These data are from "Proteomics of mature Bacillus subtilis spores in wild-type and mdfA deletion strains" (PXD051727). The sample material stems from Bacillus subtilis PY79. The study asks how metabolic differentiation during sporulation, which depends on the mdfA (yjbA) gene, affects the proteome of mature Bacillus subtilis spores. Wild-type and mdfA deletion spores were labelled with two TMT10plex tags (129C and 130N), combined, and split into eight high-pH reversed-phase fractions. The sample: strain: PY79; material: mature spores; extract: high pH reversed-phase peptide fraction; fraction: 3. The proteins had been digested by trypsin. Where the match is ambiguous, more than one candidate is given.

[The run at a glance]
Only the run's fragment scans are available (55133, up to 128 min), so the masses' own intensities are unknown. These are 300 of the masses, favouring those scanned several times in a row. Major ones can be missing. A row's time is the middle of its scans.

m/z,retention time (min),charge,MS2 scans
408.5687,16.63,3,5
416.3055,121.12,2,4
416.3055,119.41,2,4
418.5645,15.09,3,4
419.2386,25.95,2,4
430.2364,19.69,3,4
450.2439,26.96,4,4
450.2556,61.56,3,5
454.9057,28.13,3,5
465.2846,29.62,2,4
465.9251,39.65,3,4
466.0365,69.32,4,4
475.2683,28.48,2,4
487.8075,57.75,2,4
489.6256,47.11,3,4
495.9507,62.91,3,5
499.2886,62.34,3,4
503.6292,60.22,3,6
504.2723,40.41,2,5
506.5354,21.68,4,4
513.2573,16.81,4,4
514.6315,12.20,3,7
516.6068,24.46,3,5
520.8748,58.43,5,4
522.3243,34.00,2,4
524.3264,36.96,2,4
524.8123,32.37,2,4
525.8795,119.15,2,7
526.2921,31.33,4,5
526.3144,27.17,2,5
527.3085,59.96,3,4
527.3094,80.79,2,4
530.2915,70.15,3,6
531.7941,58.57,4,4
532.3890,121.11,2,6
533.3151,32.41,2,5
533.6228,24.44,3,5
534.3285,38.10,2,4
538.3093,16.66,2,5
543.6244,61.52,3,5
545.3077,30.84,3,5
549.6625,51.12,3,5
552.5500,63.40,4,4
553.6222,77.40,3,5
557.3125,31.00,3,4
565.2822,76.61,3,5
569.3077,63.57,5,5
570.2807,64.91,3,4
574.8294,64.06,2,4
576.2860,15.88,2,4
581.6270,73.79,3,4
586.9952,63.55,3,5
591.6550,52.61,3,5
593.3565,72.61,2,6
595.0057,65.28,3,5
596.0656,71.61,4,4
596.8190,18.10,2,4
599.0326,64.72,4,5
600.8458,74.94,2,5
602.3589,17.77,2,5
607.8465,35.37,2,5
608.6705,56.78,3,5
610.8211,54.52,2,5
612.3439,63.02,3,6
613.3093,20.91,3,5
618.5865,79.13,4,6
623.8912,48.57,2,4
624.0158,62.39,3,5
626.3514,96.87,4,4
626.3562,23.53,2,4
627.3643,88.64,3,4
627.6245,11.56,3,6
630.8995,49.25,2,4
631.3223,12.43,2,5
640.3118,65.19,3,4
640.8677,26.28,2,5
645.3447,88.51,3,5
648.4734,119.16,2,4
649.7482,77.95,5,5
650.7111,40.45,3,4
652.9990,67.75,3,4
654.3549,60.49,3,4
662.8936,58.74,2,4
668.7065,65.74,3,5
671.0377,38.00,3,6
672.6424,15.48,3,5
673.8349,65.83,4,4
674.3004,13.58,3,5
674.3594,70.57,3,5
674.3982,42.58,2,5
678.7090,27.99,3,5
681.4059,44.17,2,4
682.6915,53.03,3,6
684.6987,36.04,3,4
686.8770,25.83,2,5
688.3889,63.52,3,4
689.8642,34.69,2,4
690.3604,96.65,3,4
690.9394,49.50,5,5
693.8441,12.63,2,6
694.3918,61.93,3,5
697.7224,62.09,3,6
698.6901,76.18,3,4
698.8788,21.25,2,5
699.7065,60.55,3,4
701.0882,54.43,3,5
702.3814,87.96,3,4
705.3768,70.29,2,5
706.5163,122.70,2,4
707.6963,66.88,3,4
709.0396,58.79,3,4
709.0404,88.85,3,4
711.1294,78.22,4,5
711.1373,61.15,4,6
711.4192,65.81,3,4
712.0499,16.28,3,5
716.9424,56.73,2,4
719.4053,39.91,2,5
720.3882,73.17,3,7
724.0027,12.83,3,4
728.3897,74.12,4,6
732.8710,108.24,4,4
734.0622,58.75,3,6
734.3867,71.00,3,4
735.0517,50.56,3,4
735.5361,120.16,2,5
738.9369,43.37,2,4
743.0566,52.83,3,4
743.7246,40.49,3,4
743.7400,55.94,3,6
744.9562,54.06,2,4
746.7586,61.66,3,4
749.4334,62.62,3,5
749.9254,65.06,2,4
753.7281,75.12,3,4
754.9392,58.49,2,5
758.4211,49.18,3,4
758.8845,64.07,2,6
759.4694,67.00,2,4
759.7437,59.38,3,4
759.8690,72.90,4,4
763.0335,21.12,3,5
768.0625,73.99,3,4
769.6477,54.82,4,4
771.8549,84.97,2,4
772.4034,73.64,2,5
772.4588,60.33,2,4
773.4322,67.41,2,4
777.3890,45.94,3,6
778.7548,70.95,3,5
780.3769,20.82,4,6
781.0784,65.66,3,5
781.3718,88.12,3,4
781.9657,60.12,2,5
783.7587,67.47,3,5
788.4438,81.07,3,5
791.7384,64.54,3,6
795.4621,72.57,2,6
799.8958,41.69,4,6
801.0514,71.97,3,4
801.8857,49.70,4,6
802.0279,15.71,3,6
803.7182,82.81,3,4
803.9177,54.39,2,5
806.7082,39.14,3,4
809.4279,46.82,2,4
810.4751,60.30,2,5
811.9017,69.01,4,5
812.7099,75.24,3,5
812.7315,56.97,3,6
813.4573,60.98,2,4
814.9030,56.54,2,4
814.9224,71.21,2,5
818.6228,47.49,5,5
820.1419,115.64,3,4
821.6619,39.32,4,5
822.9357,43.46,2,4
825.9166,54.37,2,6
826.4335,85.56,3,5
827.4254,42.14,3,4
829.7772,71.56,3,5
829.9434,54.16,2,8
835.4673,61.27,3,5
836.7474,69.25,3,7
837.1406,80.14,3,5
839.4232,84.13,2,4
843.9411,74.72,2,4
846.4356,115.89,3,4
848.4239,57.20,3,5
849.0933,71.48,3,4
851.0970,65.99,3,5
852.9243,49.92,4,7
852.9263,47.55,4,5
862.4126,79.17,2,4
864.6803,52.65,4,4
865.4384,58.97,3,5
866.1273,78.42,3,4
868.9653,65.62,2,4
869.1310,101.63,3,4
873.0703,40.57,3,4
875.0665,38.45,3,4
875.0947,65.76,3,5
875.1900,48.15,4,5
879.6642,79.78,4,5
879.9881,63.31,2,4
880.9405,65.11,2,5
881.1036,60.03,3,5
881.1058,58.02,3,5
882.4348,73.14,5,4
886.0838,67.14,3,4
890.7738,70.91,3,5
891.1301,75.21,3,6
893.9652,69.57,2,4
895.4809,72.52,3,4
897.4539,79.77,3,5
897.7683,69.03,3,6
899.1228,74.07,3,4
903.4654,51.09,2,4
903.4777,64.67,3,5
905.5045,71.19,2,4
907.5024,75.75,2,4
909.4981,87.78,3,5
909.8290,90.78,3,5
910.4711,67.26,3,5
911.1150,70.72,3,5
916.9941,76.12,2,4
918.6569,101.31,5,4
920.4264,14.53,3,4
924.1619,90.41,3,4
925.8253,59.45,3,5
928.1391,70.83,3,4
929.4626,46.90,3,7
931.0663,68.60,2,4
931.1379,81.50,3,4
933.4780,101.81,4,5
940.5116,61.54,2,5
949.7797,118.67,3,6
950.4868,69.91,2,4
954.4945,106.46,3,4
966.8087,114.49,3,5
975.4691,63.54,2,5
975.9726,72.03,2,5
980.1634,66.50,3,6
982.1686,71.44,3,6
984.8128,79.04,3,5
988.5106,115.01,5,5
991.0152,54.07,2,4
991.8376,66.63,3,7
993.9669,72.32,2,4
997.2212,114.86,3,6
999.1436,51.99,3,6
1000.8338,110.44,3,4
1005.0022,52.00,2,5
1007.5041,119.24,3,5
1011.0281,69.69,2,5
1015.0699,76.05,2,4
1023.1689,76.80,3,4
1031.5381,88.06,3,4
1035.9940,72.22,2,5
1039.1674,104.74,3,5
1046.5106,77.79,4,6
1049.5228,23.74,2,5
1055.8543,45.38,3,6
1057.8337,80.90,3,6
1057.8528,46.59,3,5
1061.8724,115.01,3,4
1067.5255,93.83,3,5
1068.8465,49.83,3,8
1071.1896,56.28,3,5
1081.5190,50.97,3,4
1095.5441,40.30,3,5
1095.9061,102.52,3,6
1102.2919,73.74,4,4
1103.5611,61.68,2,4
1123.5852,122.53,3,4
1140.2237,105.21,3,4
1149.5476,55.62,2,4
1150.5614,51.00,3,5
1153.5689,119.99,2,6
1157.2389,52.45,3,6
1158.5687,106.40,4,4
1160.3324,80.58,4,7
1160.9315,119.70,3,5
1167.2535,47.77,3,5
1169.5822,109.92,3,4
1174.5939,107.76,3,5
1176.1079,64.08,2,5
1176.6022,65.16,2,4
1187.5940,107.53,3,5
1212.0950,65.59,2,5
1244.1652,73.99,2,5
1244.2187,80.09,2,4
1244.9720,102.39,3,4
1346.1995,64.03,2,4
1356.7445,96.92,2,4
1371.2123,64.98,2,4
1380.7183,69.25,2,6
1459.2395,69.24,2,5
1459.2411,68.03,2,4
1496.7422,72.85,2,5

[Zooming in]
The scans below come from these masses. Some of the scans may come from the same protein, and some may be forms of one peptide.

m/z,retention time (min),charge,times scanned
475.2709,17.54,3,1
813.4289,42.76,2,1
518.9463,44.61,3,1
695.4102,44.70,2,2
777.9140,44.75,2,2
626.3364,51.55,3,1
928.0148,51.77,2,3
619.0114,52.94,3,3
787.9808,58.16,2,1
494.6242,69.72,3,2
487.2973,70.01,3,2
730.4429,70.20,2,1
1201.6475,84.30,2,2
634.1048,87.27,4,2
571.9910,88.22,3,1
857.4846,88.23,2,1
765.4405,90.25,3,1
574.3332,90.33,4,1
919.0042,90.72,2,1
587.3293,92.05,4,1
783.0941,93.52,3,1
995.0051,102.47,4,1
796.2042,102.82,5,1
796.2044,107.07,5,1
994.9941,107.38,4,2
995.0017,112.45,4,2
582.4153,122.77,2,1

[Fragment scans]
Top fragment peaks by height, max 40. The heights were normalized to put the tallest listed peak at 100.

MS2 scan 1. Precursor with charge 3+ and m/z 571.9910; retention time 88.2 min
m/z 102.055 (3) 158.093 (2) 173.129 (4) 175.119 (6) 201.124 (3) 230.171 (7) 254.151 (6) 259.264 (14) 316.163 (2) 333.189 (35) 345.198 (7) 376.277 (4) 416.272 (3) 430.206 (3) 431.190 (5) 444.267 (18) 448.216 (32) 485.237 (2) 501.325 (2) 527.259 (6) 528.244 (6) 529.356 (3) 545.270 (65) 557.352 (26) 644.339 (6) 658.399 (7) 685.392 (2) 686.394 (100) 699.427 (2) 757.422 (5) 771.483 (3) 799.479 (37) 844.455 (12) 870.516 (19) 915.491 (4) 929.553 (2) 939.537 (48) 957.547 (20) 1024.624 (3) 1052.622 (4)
Leading candidate: (+229.16)-DVIELASIVPN(+0.98)GTR (99%)
Protein: Putative L,D-transpeptidase YkuD (ykuD, O34816)
Identified fragments: 102.055 = E immonium | 158.093 = y(1)-NH3 | 173.129 = SI-CO internal | 175.119 = y(1) | 201.124 = SI internal | 230.171 = whole tag | 316.163 = y(3)-NH3 | 333.189 = y(3) | 345.198 = b(1) | 416.272 = a(2) | 430.206 = y(4)-H2O | 431.190 = y(4)-NH3 | 444.267 = b(2) | 448.216 = y(4) | 527.259 = y(5)-H2O | 528.244 = y(5)-NH3 | 529.356 = a(3) | 545.270 = y(5) | 557.352 = b(3) | 644.339 = y(6) | 658.399 = a(4) | 685.392 = y(13)^2 | 686.394 = b(4) | 757.422 = y(7) | 771.483 = a(5) | 799.479 = b(5) | 844.455 = y(8) | 870.516 = b(6) | 915.491 = y(9) | 929.553 = a(7) | 939.537 = b(7)-H2O | 957.547 = b(7) | 1052.622 = b(8)-H2O

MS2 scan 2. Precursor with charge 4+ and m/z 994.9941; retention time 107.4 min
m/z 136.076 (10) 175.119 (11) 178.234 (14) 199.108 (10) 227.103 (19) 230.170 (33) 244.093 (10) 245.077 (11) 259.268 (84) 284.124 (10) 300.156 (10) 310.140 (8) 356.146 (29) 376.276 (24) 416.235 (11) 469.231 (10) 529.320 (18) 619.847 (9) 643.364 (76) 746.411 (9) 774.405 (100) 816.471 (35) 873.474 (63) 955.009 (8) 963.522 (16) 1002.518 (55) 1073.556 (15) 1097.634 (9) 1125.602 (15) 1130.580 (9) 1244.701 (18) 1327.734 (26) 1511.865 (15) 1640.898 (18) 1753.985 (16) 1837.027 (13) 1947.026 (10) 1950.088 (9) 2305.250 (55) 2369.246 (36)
Leading candidate: (+229.16)-DAINMVEAGADEVPEEIM(+15.99)LEAIM(+15.99)FGHEEIK(+229.16)R (90%)
Protein: Polyribonucleotide nucleotidyltransferase (pnp, P50849)
Identified fragments: 175.119 = y(1) | 199.108 = PE-CO internal | 227.103 = PE internal | 230.170 = whole tag | 244.093 = GAD internal | 245.077 = DE internal | 300.156 = VEA internal | 356.146 = PEE internal | 416.235 = b(2) | 469.231 = PEEI internal | 529.320 = b(3) | 643.364 = b(4) | 746.411 = a(5) | 774.405 = b(5) | 873.474 = b(6) | 1002.518 = b(7) | 1073.556 = b(8) | 1097.634 = y(7) | 1130.580 = b(9) | 1244.701 = y(8) | 1327.734 = y(9)-CH4SO | 1511.865 = y(11)-CH4SO | 1640.898 = y(12)-CH4SO | 1753.985 = y(13)-CH4SO | 1947.026 = y(14)-H2O | 2369.246 = y(18)-CH4SO

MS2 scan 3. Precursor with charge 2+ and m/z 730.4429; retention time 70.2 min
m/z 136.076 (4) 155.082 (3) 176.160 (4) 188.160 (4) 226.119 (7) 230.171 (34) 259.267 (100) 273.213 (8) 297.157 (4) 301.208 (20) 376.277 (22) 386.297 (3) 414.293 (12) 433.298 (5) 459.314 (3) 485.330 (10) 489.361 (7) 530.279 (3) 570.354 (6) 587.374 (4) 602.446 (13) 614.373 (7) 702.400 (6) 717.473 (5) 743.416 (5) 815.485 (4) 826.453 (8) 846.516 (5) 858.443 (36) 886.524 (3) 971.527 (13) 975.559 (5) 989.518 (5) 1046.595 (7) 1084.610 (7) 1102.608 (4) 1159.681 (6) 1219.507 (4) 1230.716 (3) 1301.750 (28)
Leading candidate: (+229.16)-ALAEEDLLK(+229.16) (99%)
Protein: Polyribonucleotide nucleotidyltransferase (pnp, P50849)
Identified fragments: 230.171 = whole tag | 273.213 = a(1) | 301.208 = b(1) | 376.277 = y(1) | 386.297 = a(2) | 414.293 = b(2) | 485.330 = b(3) | 489.361 = y(2) | 602.446 = y(3) | 614.373 = b(4) | 717.473 = y(4) | 743.416 = b(5) | 846.516 = y(5) | 858.443 = b(6) | 971.527 = b(7) | 975.559 = y(6) | 1046.595 = y(7) | 1084.610 = b(8) | 1159.681 = y(8)

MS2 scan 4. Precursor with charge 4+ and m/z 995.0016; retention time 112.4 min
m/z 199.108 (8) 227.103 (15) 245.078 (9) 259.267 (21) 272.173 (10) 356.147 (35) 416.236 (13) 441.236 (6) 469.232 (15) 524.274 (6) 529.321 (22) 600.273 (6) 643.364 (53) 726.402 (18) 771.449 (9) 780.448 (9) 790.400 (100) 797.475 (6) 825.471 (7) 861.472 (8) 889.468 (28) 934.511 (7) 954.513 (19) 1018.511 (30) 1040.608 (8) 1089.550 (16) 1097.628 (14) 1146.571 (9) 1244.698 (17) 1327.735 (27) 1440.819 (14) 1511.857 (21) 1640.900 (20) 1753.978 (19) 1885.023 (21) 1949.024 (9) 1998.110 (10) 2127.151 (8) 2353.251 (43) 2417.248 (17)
The same precursor as scan 2, but 5 min later. A modification may sit on another residue here, which would move the fragments between the two sites. The peaks in common include scan 2's b(2), b(3), b(4), y(7) and y(8).
Leading candidate: (+229.16)-DAINM(+15.99)VEAGADEVPEEIM(+15.99)LEAIMFGHEEIK(+229.16)R (75%); alternatively (+229.16)-DAINM(+15.99)VEAGADEVPEEIMLEAIM(+15.99)FGHEEIK(+229.16)R (15%)
Protein: Polyribonucleotide nucleotidyltransferase (pnp, P50849)
Identified fragments (top candidate): 199.108 = PE-CO internal | 227.103 = PE internal | 245.078 = DE internal | 356.147 = PEE internal | 416.236 = b(2) | 469.232 = PEEI internal | 529.321 = b(3) | 643.364 = b(4) | 726.402 = b(5)-CH4SO | 790.400 = b(5) | 825.471 = b(6)-CH4SO | 861.472 = a(6) | 889.468 = b(6) | 954.513 = b(7)-CH4SO | 1018.511 = b(7) | 1040.608 = y(6) | 1089.550 = b(8) | 1097.628 = y(7) | 1146.571 = b(9) | 1244.698 = y(8) | 1885.023 = y(14)-CH4SO | 1949.024 = y(14) | 1998.110 = y(15)-CH4SO | 2127.151 = y(16)-CH4SO | 2353.251 = y(18)-CH4SO | 2417.248 = y(18)

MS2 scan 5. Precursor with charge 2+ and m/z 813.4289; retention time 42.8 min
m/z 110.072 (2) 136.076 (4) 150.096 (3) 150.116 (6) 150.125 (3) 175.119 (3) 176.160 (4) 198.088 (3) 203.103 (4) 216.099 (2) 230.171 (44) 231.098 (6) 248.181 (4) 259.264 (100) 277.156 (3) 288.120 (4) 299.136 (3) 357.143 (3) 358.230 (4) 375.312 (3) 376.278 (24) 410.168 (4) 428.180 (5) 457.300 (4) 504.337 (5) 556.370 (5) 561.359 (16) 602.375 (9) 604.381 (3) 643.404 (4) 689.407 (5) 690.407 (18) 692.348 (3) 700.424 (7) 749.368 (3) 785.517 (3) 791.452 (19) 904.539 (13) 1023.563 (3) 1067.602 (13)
Leading candidate: TEGSAIYLTEGQK(+229.16) (99%)
Protein: D-alanyl-D-alanine carboxypeptidase DacB (dacB, P35150)
Identified fragments: 136.076 = Y immonium | 198.088 = GSA-H2O internal | 203.103 = a(2) | 216.099 = GSA internal | 230.171 = whole tag | 231.098 = b(2) | 288.120 = b(3) | 357.143 = b(4)-H2O | 376.278 = y(1) | 428.180 = b(5)-H2O | 504.337 = y(2) | 561.359 = y(3) | 690.407 = y(4) | 791.452 = y(5) | 904.539 = y(6) | 1067.602 = y(7)

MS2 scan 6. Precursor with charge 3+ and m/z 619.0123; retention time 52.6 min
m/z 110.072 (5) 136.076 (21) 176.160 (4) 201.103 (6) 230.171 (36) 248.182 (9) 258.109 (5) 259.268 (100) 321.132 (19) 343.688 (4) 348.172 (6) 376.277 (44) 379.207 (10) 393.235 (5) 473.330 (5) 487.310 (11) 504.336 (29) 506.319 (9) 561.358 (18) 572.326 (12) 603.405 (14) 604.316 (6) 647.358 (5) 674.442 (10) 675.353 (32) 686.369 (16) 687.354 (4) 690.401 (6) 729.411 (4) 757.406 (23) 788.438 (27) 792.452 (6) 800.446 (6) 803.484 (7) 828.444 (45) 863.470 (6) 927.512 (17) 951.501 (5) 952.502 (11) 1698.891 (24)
Compared with scan 5, this peptide measures about 229.17 Da heavier. Recurring here: scan 5's y(1), y(2), y(3) and y(4).
Leading candidate: (+229.16)-TEGSAIYLTEGQK(+229.16) (98%)
Protein: D-alanyl-D-alanine carboxypeptidase DacB (dacB, P35150)
Identified fragments: 136.076 = Y immonium | 230.171 = whole tag | 376.277 = y(1) | 487.310 = y(2)-NH3 | 504.336 = y(2) | 561.358 = y(3) | 604.316 = b(4) | 647.358 = a(5) | 675.353 = b(5) | 690.401 = y(4) | 788.438 = b(6) | 951.501 = b(7)

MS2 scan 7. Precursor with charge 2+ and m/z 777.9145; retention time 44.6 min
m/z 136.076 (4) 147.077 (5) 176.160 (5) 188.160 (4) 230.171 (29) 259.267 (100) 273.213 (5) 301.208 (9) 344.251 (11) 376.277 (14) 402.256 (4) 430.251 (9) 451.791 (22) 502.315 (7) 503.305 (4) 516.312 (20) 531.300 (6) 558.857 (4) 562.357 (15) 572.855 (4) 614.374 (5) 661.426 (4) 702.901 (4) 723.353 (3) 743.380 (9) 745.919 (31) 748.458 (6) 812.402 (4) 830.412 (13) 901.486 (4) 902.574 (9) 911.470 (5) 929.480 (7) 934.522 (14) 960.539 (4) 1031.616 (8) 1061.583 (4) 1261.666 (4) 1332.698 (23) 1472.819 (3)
Leading candidate: (+229.16)-AETM(+15.99)ESVWK(+229.16) (99%)
Protein: D-alanyl-D-alanine carboxypeptidase DacB (dacB, P35150)
Identified fragments: 230.171 = whole tag | 273.213 = a(1) | 301.208 = b(1) | 376.277 = y(1) | 402.256 = a(2) | 430.251 = b(2) | 503.305 = a(3) | 531.300 = b(3) | 562.357 = y(2) | 661.426 = y(3) | 743.380 = b(5)-CH4SO | 745.919 = p-CH4SO^2 | 748.458 = y(4) | 830.412 = b(6)-CH4SO | 929.480 = b(7)-CH4SO | 960.539 = y(6)-CH4SO | 1061.583 = y(7)-CH4SO

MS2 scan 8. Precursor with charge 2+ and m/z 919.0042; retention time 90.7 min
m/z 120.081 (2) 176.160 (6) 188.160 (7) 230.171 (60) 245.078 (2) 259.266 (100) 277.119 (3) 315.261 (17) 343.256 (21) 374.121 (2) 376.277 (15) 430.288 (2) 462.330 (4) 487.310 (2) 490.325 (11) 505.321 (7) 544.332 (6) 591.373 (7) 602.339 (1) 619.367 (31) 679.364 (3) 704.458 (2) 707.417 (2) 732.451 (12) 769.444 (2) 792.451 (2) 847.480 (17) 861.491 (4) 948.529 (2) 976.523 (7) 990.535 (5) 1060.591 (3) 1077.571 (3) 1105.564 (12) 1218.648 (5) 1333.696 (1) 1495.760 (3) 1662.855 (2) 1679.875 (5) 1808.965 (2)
Leading candidate: (+229.16)-LFEIDEELNEK(+229.16) (99%)
Protein: Polyribonucleotide nucleotidyltransferase (pnp, P50849)
Identified fragments: 120.081 = F immonium | 230.171 = whole tag | 245.078 = DE internal | 277.119 = FE internal | 315.261 = a(1) | 343.256 = b(1) | 374.121 = DEE internal | 376.277 = y(1) | 462.330 = a(2) | 487.310 = y(2)-H2O | 490.325 = b(2) | 505.321 = y(2) | 591.373 = a(3) | 602.339 = y(3)-NH3 | 619.367 = b(3) | 704.458 = a(4) | 732.451 = b(4) | 847.480 = b(5) | 861.491 = y(5) | 948.529 = a(6) | 976.523 = b(6) | 990.535 = y(6) | 1077.571 = a(7) | 1105.564 = b(7) | 1218.648 = b(8)

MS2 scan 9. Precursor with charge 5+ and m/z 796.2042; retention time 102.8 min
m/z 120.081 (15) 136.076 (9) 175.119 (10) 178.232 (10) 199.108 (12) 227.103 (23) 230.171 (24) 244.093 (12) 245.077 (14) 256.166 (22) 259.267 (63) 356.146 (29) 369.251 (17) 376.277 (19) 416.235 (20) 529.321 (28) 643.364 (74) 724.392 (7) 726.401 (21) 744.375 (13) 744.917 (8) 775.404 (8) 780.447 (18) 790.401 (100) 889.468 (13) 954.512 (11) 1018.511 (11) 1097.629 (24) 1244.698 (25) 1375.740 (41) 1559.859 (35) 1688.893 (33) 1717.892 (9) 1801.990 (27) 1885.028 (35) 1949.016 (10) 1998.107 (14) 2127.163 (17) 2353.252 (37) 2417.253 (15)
Same neutral mass as scan 2, at another charge, but 5 min earlier. A modification may sit on another residue here, which would move the fragments between the two sites. The peaks in common include scan 2's b(2), b(3), b(4), y(1), y(7) and y(8).
Leading candidate: (+229.16)-DAINM(+15.99)VEAGADEVPEEIM(+15.99)LEAIMFGHEEIK(+229.16)R (99%)
Protein: Polyribonucleotide nucleotidyltransferase (pnp, P50849)
Identified fragments: 120.081 = F immonium | 175.119 = y(1) | 199.108 = PE-CO internal | 227.103 = PE internal | 230.171 = whole tag | 244.093 = GAD internal | 245.077 = DE internal | 356.146 = PEE internal | 416.235 = b(2) | 529.321 = b(3) | 643.364 = b(4) | 726.401 = b(5)-CH4SO | 744.917 = y(10)^2 | 790.401 = b(5) | 889.468 = b(6) | 954.512 = b(7)-CH4SO | 1018.511 = b(7) | 1097.629 = y(7) | 1244.698 = y(8) | 1375.740 = y(9) | 1559.859 = y(11) | 1688.893 = y(12) | 1801.990 = y(13) | 1885.028 = y(14)-CH4SO | 1949.016 = y(14) | 1998.107 = y(15)-CH4SO | 2127.163 = y(16)-CH4SO | 2353.252 = y(18)-CH4SO | 2417.253 = y(18)

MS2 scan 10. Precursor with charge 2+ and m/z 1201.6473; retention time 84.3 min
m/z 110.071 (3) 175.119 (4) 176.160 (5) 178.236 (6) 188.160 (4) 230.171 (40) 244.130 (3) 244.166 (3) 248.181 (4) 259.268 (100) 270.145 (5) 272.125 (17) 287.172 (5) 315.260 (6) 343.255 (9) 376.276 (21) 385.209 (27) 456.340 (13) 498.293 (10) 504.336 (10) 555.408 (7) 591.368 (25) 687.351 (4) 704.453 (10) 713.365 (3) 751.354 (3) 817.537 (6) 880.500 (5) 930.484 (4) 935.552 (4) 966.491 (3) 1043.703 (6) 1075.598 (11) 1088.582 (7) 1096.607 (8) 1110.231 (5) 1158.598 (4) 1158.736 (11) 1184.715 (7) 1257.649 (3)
Leading candidate: unassigned

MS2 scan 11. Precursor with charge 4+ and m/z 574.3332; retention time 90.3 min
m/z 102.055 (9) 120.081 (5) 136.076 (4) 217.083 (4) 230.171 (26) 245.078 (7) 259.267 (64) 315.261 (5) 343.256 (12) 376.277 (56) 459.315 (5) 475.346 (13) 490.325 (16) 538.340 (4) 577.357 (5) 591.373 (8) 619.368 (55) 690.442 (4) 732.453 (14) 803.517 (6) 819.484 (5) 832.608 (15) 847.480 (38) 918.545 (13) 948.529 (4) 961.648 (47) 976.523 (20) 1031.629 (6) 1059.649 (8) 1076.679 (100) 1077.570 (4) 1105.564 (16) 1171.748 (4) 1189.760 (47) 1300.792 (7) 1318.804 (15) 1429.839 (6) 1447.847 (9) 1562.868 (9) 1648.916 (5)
Relative to scan 8, this peptide measures about 457.31 Da heavier. Recurring here: that scan's b(1), b(2), b(3), b(4), b(5), b(6), b(7) and y(1). Moved by the same mass: scan 8's y(5) to 1318.804 (y(7) here), y(6) to 1447.847 (y(8) here).
Leading candidate: (+229.16)-LFEIDEELN(+0.98)EK(+229.16)VK(+229.16) (98%)
Protein: Polyribonucleotide nucleotidyltransferase (pnp, P50849)
Identified fragments: 102.055 = E immonium | 120.081 = F immonium | 217.083 = DE-CO internal | 230.171 = whole tag | 245.078 = DE internal | 315.261 = a(1) | 343.256 = b(1) | 376.277 = y(1) | 475.346 = y(2) | 490.325 = b(2) | 591.373 = a(3) | 619.368 = b(3) | 732.453 = b(4) | 819.484 = a(5) | 832.608 = y(3) | 847.480 = b(5) | 948.529 = a(6) | 961.648 = y(4) | 976.523 = b(6) | 1059.649 = y(5)-NH3 | 1076.679 = y(5) | 1077.570 = a(7) | 1105.564 = b(7) | 1171.748 = y(6)-H2O | 1189.760 = y(6) | 1300.792 = y(7)-H2O | 1318.804 = y(7) | 1429.839 = y(8)-H2O | 1447.847 = y(8) | 1562.868 = y(9)

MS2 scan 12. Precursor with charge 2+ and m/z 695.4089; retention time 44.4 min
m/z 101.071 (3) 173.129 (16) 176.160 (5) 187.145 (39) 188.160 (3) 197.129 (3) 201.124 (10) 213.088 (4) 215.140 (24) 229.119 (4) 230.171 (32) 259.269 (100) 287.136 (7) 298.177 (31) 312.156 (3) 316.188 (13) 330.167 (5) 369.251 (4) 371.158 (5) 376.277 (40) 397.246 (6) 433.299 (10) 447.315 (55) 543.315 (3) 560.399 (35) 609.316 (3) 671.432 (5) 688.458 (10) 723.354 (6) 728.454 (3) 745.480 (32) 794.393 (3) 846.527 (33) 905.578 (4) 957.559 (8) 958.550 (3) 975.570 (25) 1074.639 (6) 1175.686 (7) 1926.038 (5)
Leading candidate: TLTVETGQLAK(+229.16) (99%)
Protein: Polyribonucleotide nucleotidyltransferase (pnp, P50849)
Identified fragments: 101.071 = Q immonium | 173.129 = TV-CO internal | 187.145 = a(2) | 197.129 = b(2)-H2O | 201.124 = TV internal | 215.140 = b(2) | 229.119 = VE internal | 230.171 = whole tag | 287.136 = TGQ internal | 298.177 = b(3)-H2O | 312.156 = TVE-H2O internal | 316.188 = b(3) | 330.167 = TVE internal | 376.277 = y(1) | 397.246 = b(4)-H2O | 447.315 = y(2) | 560.399 = y(3) | 671.432 = y(4)-NH3 | 688.458 = y(4) | 728.454 = y(5)-NH3 | 745.480 = y(5) | 846.527 = y(6) | 957.559 = y(7)-H2O | 958.550 = y(7)-NH3 | 975.570 = y(7) | 1074.639 = y(8) | 1175.686 = y(9)

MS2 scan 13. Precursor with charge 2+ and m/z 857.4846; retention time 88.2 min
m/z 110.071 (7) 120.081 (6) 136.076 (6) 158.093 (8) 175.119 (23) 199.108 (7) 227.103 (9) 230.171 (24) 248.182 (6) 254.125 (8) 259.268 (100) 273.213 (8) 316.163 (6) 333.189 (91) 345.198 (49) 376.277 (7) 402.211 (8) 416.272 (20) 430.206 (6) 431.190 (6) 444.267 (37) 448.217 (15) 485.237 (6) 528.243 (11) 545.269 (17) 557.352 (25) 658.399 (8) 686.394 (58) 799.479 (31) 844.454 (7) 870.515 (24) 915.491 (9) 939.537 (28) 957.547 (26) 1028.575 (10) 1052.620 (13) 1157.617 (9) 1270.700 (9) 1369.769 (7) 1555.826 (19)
Same neutral mass as scan 1, in a different charge state and at about the same time. The peaks in common include that scan's b(6), b(7), y(1), y(3), y(4), y(5), y(8) and y(9).
Leading candidate: (+229.16)-DVIELASIVPN(+0.98)GTR (99%)
Protein: Putative L,D-transpeptidase YkuD (ykuD, O34816)
Identified fragments: 158.093 = y(1)-NH3 | 175.119 = y(1) | 230.171 = whole tag | 316.163 = y(3)-NH3 | 333.189 = y(3) | 345.198 = b(1) | 416.272 = a(2) | 430.206 = y(4)-H2O | 431.190 = y(4)-NH3 | 444.267 = b(2) | 448.217 = y(4) | 528.243 = y(5)-NH3 | 545.269 = y(5) | 557.352 = b(3) | 658.399 = a(4) | 686.394 = b(4) | 799.479 = b(5) | 844.454 = y(8) | 870.515 = b(6) | 915.491 = y(9) | 939.537 = b(7)-H2O | 957.547 = b(7) | 1028.575 = y(10) | 1052.620 = b(8)-H2O | 1157.617 = y(11) | 1270.700 = y(12) | 1369.769 = y(13)

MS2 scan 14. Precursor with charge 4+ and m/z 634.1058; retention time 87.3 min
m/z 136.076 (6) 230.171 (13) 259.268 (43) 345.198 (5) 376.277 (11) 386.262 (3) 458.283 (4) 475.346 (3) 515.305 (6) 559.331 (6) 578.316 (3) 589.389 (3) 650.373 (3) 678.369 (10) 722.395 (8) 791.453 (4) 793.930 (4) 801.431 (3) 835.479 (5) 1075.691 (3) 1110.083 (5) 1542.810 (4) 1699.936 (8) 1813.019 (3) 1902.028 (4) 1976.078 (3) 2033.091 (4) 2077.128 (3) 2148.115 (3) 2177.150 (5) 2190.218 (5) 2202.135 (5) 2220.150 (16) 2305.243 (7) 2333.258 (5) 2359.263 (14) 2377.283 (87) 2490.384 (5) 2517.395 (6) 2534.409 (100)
Leading candidate: (+229.16)-DITYLLTEEEK(+229.16)ENVK(+229.16) with a sodium ion in place of a proton (+21.982 Da); the site is not settled (40%)
Protein: D-alanyl-D-alanine carboxypeptidase DacB (dacB, P35150), if the peptide is right
Identified fragments: 136.076 = Y immonium | 230.171 = whole tag | 345.198 = b(1) | 376.277 = y(1) | 458.283 = b(2) | 475.346 = y(2) | 559.331 = b(3) | 589.389 = y(3) | 722.395 = b(4) | 835.479 = b(5) | 1075.691 = y(5)

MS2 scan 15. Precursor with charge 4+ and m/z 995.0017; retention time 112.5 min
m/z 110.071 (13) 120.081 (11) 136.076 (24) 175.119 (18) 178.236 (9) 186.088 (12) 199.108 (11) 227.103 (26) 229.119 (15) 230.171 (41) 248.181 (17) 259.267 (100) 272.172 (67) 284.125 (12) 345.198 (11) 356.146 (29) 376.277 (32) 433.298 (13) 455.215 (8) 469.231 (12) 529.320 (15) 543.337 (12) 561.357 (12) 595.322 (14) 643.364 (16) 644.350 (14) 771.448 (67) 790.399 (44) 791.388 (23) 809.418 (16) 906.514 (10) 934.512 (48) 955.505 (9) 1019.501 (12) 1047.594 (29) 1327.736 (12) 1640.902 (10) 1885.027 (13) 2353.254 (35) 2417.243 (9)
Leading candidate: (+229.16)-DAINM(+15.99)VEAGADEVPEEIMLEAIM(+15.99)FGHEEIK(+229.16)R (35%); alternatively (+229.16)-DAINM(+15.99)VEAGADEVPEEIM(+15.99)LEAIMFGHEEIK(+229.16)R (25%)
Protein: Polyribonucleotide nucleotidyltransferase (pnp, P50849), if the peptide is right
Identified fragments (top candidate): 110.071 = H immonium | 120.081 = F immonium | 175.119 = y(1) | 230.171 = whole tag | 345.198 = b(1) | 529.320 = b(3) | 643.364 = b(4) | 790.399 = b(5) | 1327.736 = y(9)-CH4SO | 1640.902 = y(12)-CH4SO | 1885.027 = y(14)-CH4SO | 2353.254 = y(18)-CH4SO | 2417.243 = y(18)

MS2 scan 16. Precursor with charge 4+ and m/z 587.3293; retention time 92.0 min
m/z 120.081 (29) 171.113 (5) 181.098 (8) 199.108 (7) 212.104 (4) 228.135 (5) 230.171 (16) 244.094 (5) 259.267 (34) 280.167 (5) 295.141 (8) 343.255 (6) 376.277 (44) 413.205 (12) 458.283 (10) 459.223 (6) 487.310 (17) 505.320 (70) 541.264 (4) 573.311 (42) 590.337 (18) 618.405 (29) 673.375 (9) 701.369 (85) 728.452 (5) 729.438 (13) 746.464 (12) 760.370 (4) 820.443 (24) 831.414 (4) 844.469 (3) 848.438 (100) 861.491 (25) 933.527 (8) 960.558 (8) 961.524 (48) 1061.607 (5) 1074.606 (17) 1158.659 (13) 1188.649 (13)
Leading candidate: (+229.16)-IDDQFIINPTVDQLEK(+229.16) (99%)
Protein: Polyribonucleotide nucleotidyltransferase (pnp, P50849)
Identified fragments: 120.081 = F immonium | 171.113 = PT-CO internal | 181.098 = PT-H2O internal | 199.108 = PT internal | 212.104 = NP internal | 228.135 = IN internal | 230.171 = whole tag | 244.094 = DQ internal | 343.255 = b(1) | 376.277 = y(1) | 413.205 = PTVD internal | 458.283 = b(2) | 487.310 = y(2)-H2O | 505.320 = y(2) | 541.264 = PTVDQ internal | 573.311 = b(3) | 618.405 = y(3) | 673.375 = a(4) | 701.369 = b(4) | 728.452 = y(4)-H2O | 729.438 = y(4)-NH3 | 746.464 = y(4) | 820.443 = a(5) | 831.414 = b(5)-NH3 | 844.469 = y(5)-NH3 | 848.438 = b(5) | 861.491 = y(5) | 933.527 = a(6) | 960.558 = y(6) | 961.524 = b(6) | 1061.607 = y(7) | 1074.606 = b(7) | 1158.659 = y(8) | 1188.649 = b(8)

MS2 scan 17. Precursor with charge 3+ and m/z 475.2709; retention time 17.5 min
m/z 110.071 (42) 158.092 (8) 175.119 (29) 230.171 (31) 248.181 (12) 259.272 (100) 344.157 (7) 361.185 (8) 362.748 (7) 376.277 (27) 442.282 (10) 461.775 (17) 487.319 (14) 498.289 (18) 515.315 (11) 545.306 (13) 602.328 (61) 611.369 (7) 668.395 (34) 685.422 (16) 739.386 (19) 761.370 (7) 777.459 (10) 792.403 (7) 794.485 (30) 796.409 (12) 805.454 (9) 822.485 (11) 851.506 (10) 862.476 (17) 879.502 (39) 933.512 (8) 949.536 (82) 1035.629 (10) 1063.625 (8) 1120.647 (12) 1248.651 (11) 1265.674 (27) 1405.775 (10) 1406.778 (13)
Leading candidate: (+229.16)-REIGHGALGER (99%)
Protein: Polyribonucleotide nucleotidyltransferase (pnp, P50849)
Identified fragments: 110.071 = H immonium | 158.092 = y(1)-NH3 | 175.119 = y(1) | 230.171 = whole tag | 344.157 = y(3)-NH3 | 361.185 = y(3) | 487.319 = a(2) | 498.289 = b(2)-NH3 | 515.315 = b(2) | 545.306 = y(5) | 602.328 = y(6) | 611.369 = b(3)-NH3 | 668.395 = b(4)-NH3 | 685.422 = b(4) | 739.386 = y(7) | 794.485 = a(5) | 796.409 = y(8) | 805.454 = b(5)-NH3 | 822.485 = b(5) | 851.506 = a(6) | 862.476 = b(6)-NH3 | 879.502 = b(6) | 933.512 = b(7)-NH3 | 1035.629 = a(8) | 1063.625 = b(8) | 1120.647 = b(9)

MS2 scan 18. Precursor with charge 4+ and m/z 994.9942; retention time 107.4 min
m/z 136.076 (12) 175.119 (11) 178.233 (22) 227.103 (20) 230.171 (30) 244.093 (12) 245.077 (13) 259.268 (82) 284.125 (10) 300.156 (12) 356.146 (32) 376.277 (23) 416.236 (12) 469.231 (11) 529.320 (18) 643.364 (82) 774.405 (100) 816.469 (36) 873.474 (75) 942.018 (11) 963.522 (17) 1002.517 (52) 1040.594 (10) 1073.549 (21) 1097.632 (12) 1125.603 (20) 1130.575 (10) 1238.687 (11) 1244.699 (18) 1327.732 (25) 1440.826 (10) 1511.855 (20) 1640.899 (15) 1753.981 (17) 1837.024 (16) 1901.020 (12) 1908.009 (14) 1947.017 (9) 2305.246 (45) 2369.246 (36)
Same precursor as scan 2 and at about the same time. Recurring here: that scan's b(5), b(6), b(7), b(8), b(9), y(1), y(7) and y(8).
Leading candidate: (+229.16)-DAINMVEAGADEVPEEIM(+15.99)LEAIM(+15.99)FGHEEIK(+229.16)R (90%)
Protein: Polyribonucleotide nucleotidyltransferase (pnp, P50849)
Identified fragments: 175.119 = y(1) | 227.103 = PE internal | 230.171 = whole tag | 244.093 = GAD internal | 245.077 = DE internal | 300.156 = VEA internal | 356.146 = PEE internal | 416.236 = b(2) | 469.231 = PEEI internal | 529.320 = b(3) | 643.364 = b(4) | 774.405 = b(5) | 873.474 = b(6) | 1002.517 = b(7) | 1073.549 = b(8) | 1097.632 = y(7) | 1130.575 = b(9) | 1244.699 = y(8) | 1327.732 = y(9)-CH4SO | 1440.826 = y(10)-CH4SO | 1511.855 = y(11)-CH4SO | 1640.899 = y(12)-CH4SO | 1753.981 = y(13)-CH4SO | 1901.020 = y(14)-CH4SO | 1947.017 = y(14)-H2O | 2369.246 = y(18)-CH4SO

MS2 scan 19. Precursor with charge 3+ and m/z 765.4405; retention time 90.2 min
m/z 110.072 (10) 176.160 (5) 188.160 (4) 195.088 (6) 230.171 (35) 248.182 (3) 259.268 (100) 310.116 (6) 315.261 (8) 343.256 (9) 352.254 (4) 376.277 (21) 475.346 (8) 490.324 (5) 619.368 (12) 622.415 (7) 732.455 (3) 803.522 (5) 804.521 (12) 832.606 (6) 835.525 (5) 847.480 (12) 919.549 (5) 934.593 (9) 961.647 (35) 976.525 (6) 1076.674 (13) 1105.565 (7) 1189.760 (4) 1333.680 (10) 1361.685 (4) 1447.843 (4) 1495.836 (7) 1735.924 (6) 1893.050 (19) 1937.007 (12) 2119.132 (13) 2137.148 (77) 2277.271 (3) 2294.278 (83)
Same neutral mass as scan 11, in a different charge state and at about the same time. The peaks in common include that scan's b(7), y(1), y(2), y(3), y(4), y(5), y(6) and y(8).
Leading candidate: (+229.16)-LFEIDEELN(+0.98)EK(+229.16)VK(+229.16) (99%)
Protein: Polyribonucleotide nucleotidyltransferase (pnp, P50849)
Identified fragments: 230.171 = whole tag | 315.261 = a(1) | 343.256 = b(1) | 376.277 = y(1) | 475.346 = y(2) | 490.324 = b(2) | 619.368 = b(3) | 732.455 = b(4) | 832.606 = y(3) | 847.480 = b(5) | 961.647 = y(4) | 976.525 = b(6) | 1076.674 = y(5) | 1105.565 = b(7) | 1189.760 = y(6) | 1333.680 = b(9) | 1447.843 = y(8)

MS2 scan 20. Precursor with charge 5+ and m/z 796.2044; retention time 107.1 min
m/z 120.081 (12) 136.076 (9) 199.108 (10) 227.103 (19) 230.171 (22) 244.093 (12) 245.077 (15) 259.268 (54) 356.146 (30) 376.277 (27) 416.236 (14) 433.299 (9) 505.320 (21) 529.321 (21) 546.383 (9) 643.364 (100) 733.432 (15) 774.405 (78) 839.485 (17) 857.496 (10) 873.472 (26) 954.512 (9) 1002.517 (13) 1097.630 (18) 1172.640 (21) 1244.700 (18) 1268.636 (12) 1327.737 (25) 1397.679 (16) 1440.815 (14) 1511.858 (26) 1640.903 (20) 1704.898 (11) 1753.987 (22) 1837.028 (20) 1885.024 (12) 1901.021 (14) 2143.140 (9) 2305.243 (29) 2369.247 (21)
Same precursor as scan 9, but 4 min later. A modification may sit on another residue here, which would move the fragments between the two sites. Recurring here: that scan's b(2), b(3), b(4), y(7) and y(8).
Leading candidate: (+229.16)-DAINMVEAGADEVPEEIM(+15.99)LEAIM(+15.99)FGHEEIK(+229.16)R (90%)
Protein: Polyribonucleotide nucleotidyltransferase (pnp, P50849)
Identified fragments: 120.081 = F immonium | 230.171 = whole tag | 244.093 = GAD internal | 356.146 = PEE internal | 416.236 = b(2) | 529.321 = b(3) | 643.364 = b(4) | 774.405 = b(5) | 873.472 = b(6) | 1002.517 = b(7) | 1097.630 = y(7) | 1244.700 = y(8) | 1327.737 = y(9)-CH4SO | 1440.815 = y(10)-CH4SO | 1511.858 = y(11)-CH4SO | 1640.903 = y(12)-CH4SO | 1704.898 = y(12) | 1753.987 = y(13)-CH4SO | 1901.021 = y(14)-CH4SO | 2143.140 = y(16)-CH4SO | 2369.247 = y(18)-CH4SO

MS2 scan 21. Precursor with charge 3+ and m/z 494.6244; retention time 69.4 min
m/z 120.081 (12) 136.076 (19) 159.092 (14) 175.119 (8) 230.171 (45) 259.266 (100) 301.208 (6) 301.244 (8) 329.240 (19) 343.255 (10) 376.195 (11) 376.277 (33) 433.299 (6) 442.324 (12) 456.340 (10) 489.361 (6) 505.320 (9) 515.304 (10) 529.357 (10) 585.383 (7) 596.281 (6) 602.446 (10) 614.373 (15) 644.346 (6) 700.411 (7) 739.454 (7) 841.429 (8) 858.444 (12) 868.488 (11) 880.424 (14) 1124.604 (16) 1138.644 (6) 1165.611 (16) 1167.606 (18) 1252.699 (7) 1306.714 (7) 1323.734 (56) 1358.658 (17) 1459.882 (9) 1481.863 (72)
Compared with scan 3, the neutral mass is about 21.98 Da heavier. Recurring here: scan 3's b(1), b(4), y(1), y(2) and y(3). Moved by the same mass: that scan's b(6) to 880.424, y(4) to 739.454.
Leading candidate: (+229.16)-ALAEEDLLK(+229.16) plus a sodium ion in place of a proton (+21.982 Da), site not determined (90%)
Protein: Polyribonucleotide nucleotidyltransferase (pnp, P50849)
Identified fragments: 230.171 = whole tag | 301.208 = b(1) | 376.277 = y(1) | 489.361 = y(2) | 602.446 = y(3) | 614.373 = b(4) | 739.454 = y(4) | 880.424 = b(6) | 1481.863 = p

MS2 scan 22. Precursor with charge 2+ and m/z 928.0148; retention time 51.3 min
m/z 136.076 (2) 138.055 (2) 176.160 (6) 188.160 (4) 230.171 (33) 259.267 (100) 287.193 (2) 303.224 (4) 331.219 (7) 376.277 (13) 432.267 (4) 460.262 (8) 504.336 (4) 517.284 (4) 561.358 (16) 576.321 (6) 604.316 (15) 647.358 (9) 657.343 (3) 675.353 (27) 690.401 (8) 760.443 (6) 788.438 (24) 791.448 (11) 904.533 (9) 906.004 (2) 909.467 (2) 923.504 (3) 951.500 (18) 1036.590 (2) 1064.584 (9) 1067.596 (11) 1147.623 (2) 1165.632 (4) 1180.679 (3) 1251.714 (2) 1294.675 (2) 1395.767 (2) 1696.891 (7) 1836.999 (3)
Same neutral mass as scan 6, at another charge. The peaks in common include scan 6's b(4), b(5), b(6), b(7), y(1), y(2), y(3) and y(4).
Leading candidate: (+229.16)-TEGSAIYLTEGQK(+229.16) (99%)
Protein: D-alanyl-D-alanine carboxypeptidase DacB (dacB, P35150)
Identified fragments: 136.076 = Y immonium | 230.171 = whole tag | 303.224 = a(1) | 331.219 = b(1) | 376.277 = y(1) | 432.267 = a(2) | 460.262 = b(2) | 504.336 = y(2) | 517.284 = b(3) | 561.358 = y(3) | 576.321 = a(4) | 604.316 = b(4) | 647.358 = a(5) | 657.343 = b(5)-H2O | 675.353 = b(5) | 690.401 = y(4) | 760.443 = a(6) | 788.438 = b(6) | 791.448 = y(5) | 904.533 = y(6) | 923.504 = a(7) | 951.500 = b(7) | 1036.590 = a(8) | 1064.584 = b(8) | 1067.596 = y(7) | 1147.623 = b(9)-H2O | 1165.632 = b(9) | 1180.679 = y(8) | 1251.714 = y(9) | 1294.675 = b(10) | 1395.767 = y(11)

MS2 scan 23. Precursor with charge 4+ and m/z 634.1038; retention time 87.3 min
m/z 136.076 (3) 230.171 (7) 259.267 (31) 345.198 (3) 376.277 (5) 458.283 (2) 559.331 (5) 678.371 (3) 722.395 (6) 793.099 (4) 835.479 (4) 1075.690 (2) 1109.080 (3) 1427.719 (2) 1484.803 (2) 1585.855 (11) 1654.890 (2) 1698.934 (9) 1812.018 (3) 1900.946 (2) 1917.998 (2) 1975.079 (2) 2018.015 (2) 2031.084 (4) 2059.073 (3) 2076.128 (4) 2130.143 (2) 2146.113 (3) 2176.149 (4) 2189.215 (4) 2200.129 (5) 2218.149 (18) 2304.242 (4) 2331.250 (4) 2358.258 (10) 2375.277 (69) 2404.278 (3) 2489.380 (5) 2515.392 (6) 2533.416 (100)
Leading candidate: (+229.16)-DITYLLTEEEK(+229.16)ENVK(+229.16) and a sodium ion in place of a proton (+21.982 Da), position not fixed by the fragments (90%)
Protein: D-alanyl-D-alanine carboxypeptidase DacB (dacB, P35150)
Identified fragments: 136.076 = Y immonium | 230.171 = whole tag | 345.198 = b(1) | 376.277 = y(1) | 458.283 = b(2) | 559.331 = b(3) | 722.395 = b(4) | 835.479 = b(5) | 1075.690 = y(5) | 1484.803 = y(8) | 1585.855 = y(9) | 1698.934 = y(10) | 1812.018 = y(11) | 1975.079 = y(12) | 2031.084 = a(13) | 2059.073 = b(13) | 2076.128 = y(13) | 2189.215 = y(14) | 2533.416 = p

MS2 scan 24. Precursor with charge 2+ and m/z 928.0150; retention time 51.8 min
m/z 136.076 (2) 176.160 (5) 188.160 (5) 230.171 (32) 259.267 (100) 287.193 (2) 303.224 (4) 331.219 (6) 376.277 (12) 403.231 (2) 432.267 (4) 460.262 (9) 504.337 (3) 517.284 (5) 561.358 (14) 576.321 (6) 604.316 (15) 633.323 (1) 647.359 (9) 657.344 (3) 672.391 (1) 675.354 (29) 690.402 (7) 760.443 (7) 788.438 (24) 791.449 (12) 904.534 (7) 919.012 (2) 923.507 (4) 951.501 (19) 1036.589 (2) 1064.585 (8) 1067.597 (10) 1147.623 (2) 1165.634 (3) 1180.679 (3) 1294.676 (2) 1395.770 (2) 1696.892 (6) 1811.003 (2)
Same neutral mass as scan 6, at another charge. The peaks in common include that scan's b(4), b(5), b(6), b(7), y(1), y(2), y(3) and y(4).
Leading candidate: (+229.16)-TEGSAIYLTEGQK(+229.16) (99%)
Protein: D-alanyl-D-alanine carboxypeptidase DacB (dacB, P35150)
Identified fragments: 136.076 = Y immonium | 230.171 = whole tag | 303.224 = a(1) | 331.219 = b(1) | 376.277 = y(1) | 432.267 = a(2) | 460.262 = b(2) | 504.337 = y(2) | 517.284 = b(3) | 561.358 = y(3) | 576.321 = a(4) | 604.316 = b(4) | 647.359 = a(5) | 657.344 = b(5)-H2O | 672.391 = y(4)-H2O | 675.354 = b(5) | 690.402 = y(4) | 760.443 = a(6) | 788.438 = b(6) | 791.449 = y(5) | 904.534 = y(6) | 919.012 = p-H2O^2 | 923.507 = a(7) | 951.501 = b(7) | 1036.589 = a(8) | 1064.585 = b(8) | 1067.597 = y(7) | 1147.623 = b(9)-H2O | 1165.634 = b(9) | 1180.679 = y(8) | 1294.676 = b(10) | 1395.770 = y(11)

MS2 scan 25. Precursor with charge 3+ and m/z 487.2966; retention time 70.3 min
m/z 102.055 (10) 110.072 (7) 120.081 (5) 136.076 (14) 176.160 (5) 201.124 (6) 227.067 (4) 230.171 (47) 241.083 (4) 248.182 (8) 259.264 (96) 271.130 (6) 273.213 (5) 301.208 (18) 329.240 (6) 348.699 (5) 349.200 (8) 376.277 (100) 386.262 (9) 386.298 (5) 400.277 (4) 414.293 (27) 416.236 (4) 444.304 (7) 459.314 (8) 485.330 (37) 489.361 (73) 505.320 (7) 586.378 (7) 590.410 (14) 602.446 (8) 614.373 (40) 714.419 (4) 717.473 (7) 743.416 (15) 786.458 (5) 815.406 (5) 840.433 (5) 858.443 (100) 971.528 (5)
Same neutral mass as scan 3, in a different charge state and at about the same time. The peaks in common include that scan's b(4), b(5), b(6), b(7), y(1), y(2), y(3) and y(4).
Leading candidate: (+229.16)-ALAEEDLLK(+229.16) (99%)
Protein: Polyribonucleotide nucleotidyltransferase (pnp, P50849)
Identified fragments: 102.055 = E immonium | 230.171 = whole tag | 273.213 = a(1) | 301.208 = b(1) | 376.277 = y(1) | 386.298 = a(2) | 414.293 = b(2) | 485.330 = b(3) | 489.361 = y(2) | 586.378 = a(4) | 602.446 = y(3) | 614.373 = b(4) | 717.473 = y(4) | 743.416 = b(5) | 840.433 = b(6)-H2O | 858.443 = b(6) | 971.528 = b(7)

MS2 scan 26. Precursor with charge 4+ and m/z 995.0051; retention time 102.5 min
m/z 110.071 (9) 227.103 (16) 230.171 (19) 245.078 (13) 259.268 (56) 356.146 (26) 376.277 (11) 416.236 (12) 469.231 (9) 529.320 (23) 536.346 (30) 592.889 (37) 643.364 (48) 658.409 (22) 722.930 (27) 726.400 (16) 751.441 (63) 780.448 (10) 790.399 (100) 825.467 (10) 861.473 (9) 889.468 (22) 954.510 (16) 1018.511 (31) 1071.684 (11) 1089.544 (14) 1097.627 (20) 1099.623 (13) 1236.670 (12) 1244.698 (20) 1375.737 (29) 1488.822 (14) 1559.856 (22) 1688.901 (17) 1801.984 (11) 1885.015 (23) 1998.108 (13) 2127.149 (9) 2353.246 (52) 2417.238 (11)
Same neutral mass as scan 20, at another charge, but 5 min earlier. A modification may sit on another residue here, which would move the fragments between the two sites. Recurring here: that scan's b(2), b(3), b(4), y(7) and y(8).
Leading candidate: (+229.16)-DAINM(+15.99)VEAGADEVPEEIM(+15.99)LEAIMFGHEEIK(+229.16)R (90%)
Protein: Polyribonucleotide nucleotidyltransferase (pnp, P50849)
Identified fragments: 110.071 = H immonium | 227.103 = PE internal | 230.171 = whole tag | 245.078 = DE internal | 356.146 = PEE internal | 416.236 = b(2) | 469.231 = PEEI internal | 529.320 = b(3) | 643.364 = b(4) | 726.400 = b(5)-CH4SO | 790.399 = b(5) | 825.467 = b(6)-CH4SO | 861.473 = a(6) | 889.468 = b(6) | 954.510 = b(7)-CH4SO | 1018.511 = b(7) | 1089.544 = b(8) | 1097.627 = y(7) | 1244.698 = y(8) | 1375.737 = y(9) | 1488.822 = y(10) | 1559.856 = y(11) | 1688.901 = y(12) | 1801.984 = y(13) | 1885.015 = y(14)-CH4SO | 1998.108 = y(15)-CH4SO | 2127.149 = y(16)-CH4SO | 2353.246 = y(18)-CH4SO | 2417.238 = y(18)

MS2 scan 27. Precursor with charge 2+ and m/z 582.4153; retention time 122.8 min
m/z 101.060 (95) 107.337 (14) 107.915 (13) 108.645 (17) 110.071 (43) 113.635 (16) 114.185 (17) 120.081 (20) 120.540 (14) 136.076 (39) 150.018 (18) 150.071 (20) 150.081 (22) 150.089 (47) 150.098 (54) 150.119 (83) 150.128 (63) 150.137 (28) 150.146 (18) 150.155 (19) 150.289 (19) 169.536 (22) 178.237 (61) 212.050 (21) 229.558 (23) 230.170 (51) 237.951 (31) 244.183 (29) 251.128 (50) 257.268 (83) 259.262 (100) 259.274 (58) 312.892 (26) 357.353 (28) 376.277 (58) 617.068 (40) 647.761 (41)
Leading candidate: no peptide assigned

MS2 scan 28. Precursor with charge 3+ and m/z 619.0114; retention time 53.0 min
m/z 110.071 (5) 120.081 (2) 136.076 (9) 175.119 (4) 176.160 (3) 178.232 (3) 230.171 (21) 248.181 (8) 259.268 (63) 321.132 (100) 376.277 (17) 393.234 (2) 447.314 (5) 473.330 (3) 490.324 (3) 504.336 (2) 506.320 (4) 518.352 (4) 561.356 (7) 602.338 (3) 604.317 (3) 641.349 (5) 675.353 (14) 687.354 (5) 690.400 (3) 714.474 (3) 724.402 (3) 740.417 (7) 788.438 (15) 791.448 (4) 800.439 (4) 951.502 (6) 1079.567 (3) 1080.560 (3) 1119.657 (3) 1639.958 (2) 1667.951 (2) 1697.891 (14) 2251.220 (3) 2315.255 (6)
The same neutral mass as scan 22, at another charge, but 2 min later. The peaks in common include scan 22's b(5), b(6), b(7), y(1), y(2), y(3), y(4) and y(5).
Leading candidate: (+229.16)-TEGSAIYLTEGQK(+229.16) (99%)
Protein: D-alanyl-D-alanine carboxypeptidase DacB (dacB, P35150)
Identified fragments: 136.076 = Y immonium | 230.171 = whole tag | 376.277 = y(1) | 504.336 = y(2) | 561.356 = y(3) | 604.317 = b(4) | 675.353 = b(5) | 690.400 = y(4) | 788.438 = b(6) | 791.448 = y(5) | 951.502 = b(7)

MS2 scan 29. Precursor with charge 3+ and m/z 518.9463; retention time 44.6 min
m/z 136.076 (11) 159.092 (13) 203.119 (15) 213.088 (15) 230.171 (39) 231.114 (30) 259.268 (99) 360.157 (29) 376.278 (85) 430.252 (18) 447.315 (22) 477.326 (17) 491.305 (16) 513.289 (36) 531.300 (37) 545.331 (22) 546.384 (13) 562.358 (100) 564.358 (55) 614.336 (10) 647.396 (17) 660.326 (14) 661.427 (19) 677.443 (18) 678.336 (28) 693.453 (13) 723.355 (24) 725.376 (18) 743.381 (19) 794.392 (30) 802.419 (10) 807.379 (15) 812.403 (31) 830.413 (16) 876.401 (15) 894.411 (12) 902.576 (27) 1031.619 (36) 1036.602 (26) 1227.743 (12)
The same neutral mass as scan 7, in a different charge state and at about the same time. Recurring here: that scan's b(2), b(3), y(1), y(2) and y(3).
Leading candidate: (+229.16)-AETM(+15.99)ESVWK(+229.16) (99%)
Protein: D-alanyl-D-alanine carboxypeptidase DacB (dacB, P35150)
Identified fragments: 159.092 = W immonium | 230.171 = whole tag | 376.278 = y(1) | 430.252 = b(2) | 513.289 = b(3)-H2O | 531.300 = b(3) | 545.331 = y(2)-NH3 | 562.358 = y(2) | 614.336 = b(4)-CH4SO | 660.326 = b(4)-H2O | 661.427 = y(3) | 678.336 = b(4) | 743.381 = b(5)-CH4SO | 807.379 = b(5) | 830.413 = b(6)-CH4SO | 876.401 = b(6)-H2O | 894.411 = b(6)

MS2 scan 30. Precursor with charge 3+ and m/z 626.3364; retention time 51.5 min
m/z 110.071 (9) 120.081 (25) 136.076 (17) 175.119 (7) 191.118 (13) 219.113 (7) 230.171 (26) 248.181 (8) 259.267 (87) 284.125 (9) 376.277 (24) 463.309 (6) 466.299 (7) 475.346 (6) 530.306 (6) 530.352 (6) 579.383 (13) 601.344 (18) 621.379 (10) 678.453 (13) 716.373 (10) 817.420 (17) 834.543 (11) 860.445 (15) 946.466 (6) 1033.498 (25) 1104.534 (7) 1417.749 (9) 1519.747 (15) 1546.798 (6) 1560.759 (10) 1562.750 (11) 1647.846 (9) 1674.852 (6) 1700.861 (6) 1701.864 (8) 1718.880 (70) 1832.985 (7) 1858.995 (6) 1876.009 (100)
Leading candidate: (+229.16)-TEGSAIYLTEGQK(+229.16) + a sodium ion in place of a proton (+21.982 Da) (site open) (25%); alternatively (+229.16)-DEK(+229.16)TQRWDNAR (5%)
Protein: D-alanyl-D-alanine carboxypeptidase DacB (dacB, P35150), if the peptide is right
Identified fragments (top candidate): 136.076 = Y immonium | 230.171 = whole tag | 376.277 = y(1) | 1417.749 = y(11) | 1546.798 = y(12)

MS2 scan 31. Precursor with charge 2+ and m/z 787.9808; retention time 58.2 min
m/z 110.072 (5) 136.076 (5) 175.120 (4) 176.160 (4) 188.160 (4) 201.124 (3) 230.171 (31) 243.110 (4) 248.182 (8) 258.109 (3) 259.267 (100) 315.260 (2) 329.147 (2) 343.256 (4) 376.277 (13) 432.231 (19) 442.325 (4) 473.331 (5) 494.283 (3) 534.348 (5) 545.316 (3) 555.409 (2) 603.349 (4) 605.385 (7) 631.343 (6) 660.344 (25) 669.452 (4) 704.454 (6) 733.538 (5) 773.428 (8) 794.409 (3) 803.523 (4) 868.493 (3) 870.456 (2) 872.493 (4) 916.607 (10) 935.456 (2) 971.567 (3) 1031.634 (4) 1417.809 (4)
Leading candidate: (+229.16)-SDINLVVAGTK(+229.16) (99%)
Protein: Polyribonucleotide nucleotidyltransferase (pnp, P50849)
Identified fragments: 230.171 = whole tag | 376.277 = y(1) | 432.231 = b(2) | 534.348 = y(3) | 545.316 = b(3) | 605.385 = y(4) | 704.454 = y(5) | 803.523 = y(6) | 916.607 = y(7)

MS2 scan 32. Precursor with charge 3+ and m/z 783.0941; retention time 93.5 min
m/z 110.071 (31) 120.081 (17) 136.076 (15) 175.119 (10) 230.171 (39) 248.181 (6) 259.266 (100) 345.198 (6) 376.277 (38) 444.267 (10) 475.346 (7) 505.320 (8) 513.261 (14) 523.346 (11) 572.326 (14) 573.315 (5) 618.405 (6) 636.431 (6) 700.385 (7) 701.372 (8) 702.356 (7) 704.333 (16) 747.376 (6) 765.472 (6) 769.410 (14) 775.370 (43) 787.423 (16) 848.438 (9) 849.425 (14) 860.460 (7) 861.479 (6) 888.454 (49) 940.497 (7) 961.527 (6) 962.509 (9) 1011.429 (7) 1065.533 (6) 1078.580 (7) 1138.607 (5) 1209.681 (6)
Relative to scan 16, this peptide measures about 0.97 Da heavier. The peaks in common include that scan's b(3), b(4), b(5), b(6), y(1), y(2), y(3) and y(5).
Leading candidate: (+229.16)-IDDQFIIN(+0.98)PTVDQLEK(+229.16) (50%); alternatively (+229.16)-IDDQ(+0.98)FIINPTVDQLEK(+229.16) (40%)
Protein: Polyribonucleotide nucleotidyltransferase (pnp, P50849)
Identified fragments (top candidate): 120.081 = F immonium | 230.171 = whole tag | 376.277 = y(1) | 505.320 = y(2) | 573.315 = b(3) | 618.405 = y(3) | 701.372 = b(4) | 848.438 = b(5) | 861.479 = y(5) | 961.527 = b(6)

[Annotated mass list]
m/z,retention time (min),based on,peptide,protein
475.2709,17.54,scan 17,(+229.16)-REIGHGALGER,pnp
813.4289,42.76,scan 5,TEGSAIYLTEGQK(+229.16),dacB
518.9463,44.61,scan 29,(+229.16)-AETM(+15.99)ESVWK(+229.16),dacB
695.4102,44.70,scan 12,TLTVETGQLAK(+229.16),pnp
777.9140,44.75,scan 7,(+229.16)-AETM(+15.99)ESVWK(+229.16),dacB
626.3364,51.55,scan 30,"(+229.16)-TEGSAIYLTEGQK(+229.16) plus a sodium ion in place of a proton (+21.982 Da), site not determined (only a guess)","dacB, if the peptide is right"
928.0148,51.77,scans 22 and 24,(+229.16)-TEGSAIYLTEGQK(+229.16),dacB
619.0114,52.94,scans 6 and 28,(+229.16)-TEGSAIYLTEGQK(+229.16),dacB
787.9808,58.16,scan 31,(+229.16)-SDINLVVAGTK(+229.16),pnp
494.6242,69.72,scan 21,"(+229.16)-ALAEEDLLK(+229.16) plus a sodium ion in place of a proton (+21.982 Da), site not determined",pnp
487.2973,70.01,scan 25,(+229.16)-ALAEEDLLK(+229.16),pnp
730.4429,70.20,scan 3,(+229.16)-ALAEEDLLK(+229.16),pnp
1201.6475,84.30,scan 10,no label,-
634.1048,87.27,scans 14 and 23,(+229.16)-DITYLLTEEEK(+229.16)ENVK(+229.16) with a sodium ion in place of a proton (+21.982 Da); the site is not settled,dacB
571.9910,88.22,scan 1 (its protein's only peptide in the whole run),(+229.16)-DVIELASIVPN(+0.98)GTR,ykuD (rests on one peptide)
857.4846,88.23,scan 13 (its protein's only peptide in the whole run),(+229.16)-DVIELASIVPN(+0.98)GTR,ykuD (rests on one peptide)
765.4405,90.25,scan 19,(+229.16)-LFEIDEELN(+0.98)EK(+229.16)VK(+229.16),pnp
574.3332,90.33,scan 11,(+229.16)-LFEIDEELN(+0.98)EK(+229.16)VK(+229.16),pnp
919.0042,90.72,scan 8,(+229.16)-LFEIDEELNEK(+229.16),pnp
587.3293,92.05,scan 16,(+229.16)-IDDQFIINPTVDQLEK(+229.16),pnp
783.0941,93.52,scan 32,(+229.16)-IDDQFIIN(+0.98)PTVDQLEK(+229.16) (site uncertain),pnp
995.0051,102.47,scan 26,(+229.16)-DAINM(+15.99)VEAGADEVPEEIM(+15.99)LEAIMFGHEEIK(+229.16)R,pnp
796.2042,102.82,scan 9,(+229.16)-DAINM(+15.99)VEAGADEVPEEIM(+15.99)LEAIMFGHEEIK(+229.16)R,pnp
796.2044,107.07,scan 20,(+229.16)-DAINMVEAGADEVPEEIM(+15.99)LEAIM(+15.99)FGHEEIK(+229.16)R,pnp
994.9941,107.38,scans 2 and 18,(+229.16)-DAINMVEAGADEVPEEIM(+15.99)LEAIM(+15.99)FGHEEIK(+229.16)R,pnp
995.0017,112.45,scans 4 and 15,(+229.16)-DAINM(+15.99)VEAGADEVPEEIM(+15.99)LEAIMFGHEEIK(+229.16)R (site uncertain),pnp
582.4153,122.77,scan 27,no label,-

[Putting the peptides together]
- Scans 2, 3, 4, 8, 9, 11, 12, 16, 17, 18, 19, 20, 21, 25, 26, 31 and 32: 8 peptides of Polyribonucleotide nucleotidyltransferase (pnp, P50849). These scans cover residues 16-26, 157-214, 235-256 and 400-410 of its 705 residues. Scan 15 may belong here too.
- Scans 5, 6, 7, 22, 23, 24, 28 and 29: 3 peptides of D-alanyl-D-alanine carboxypeptidase DacB (dacB, P35150). These scans cover residues 89-101, 195-203 and 295-309 of its 382 residues. Scans 14 and 30 may belong here too.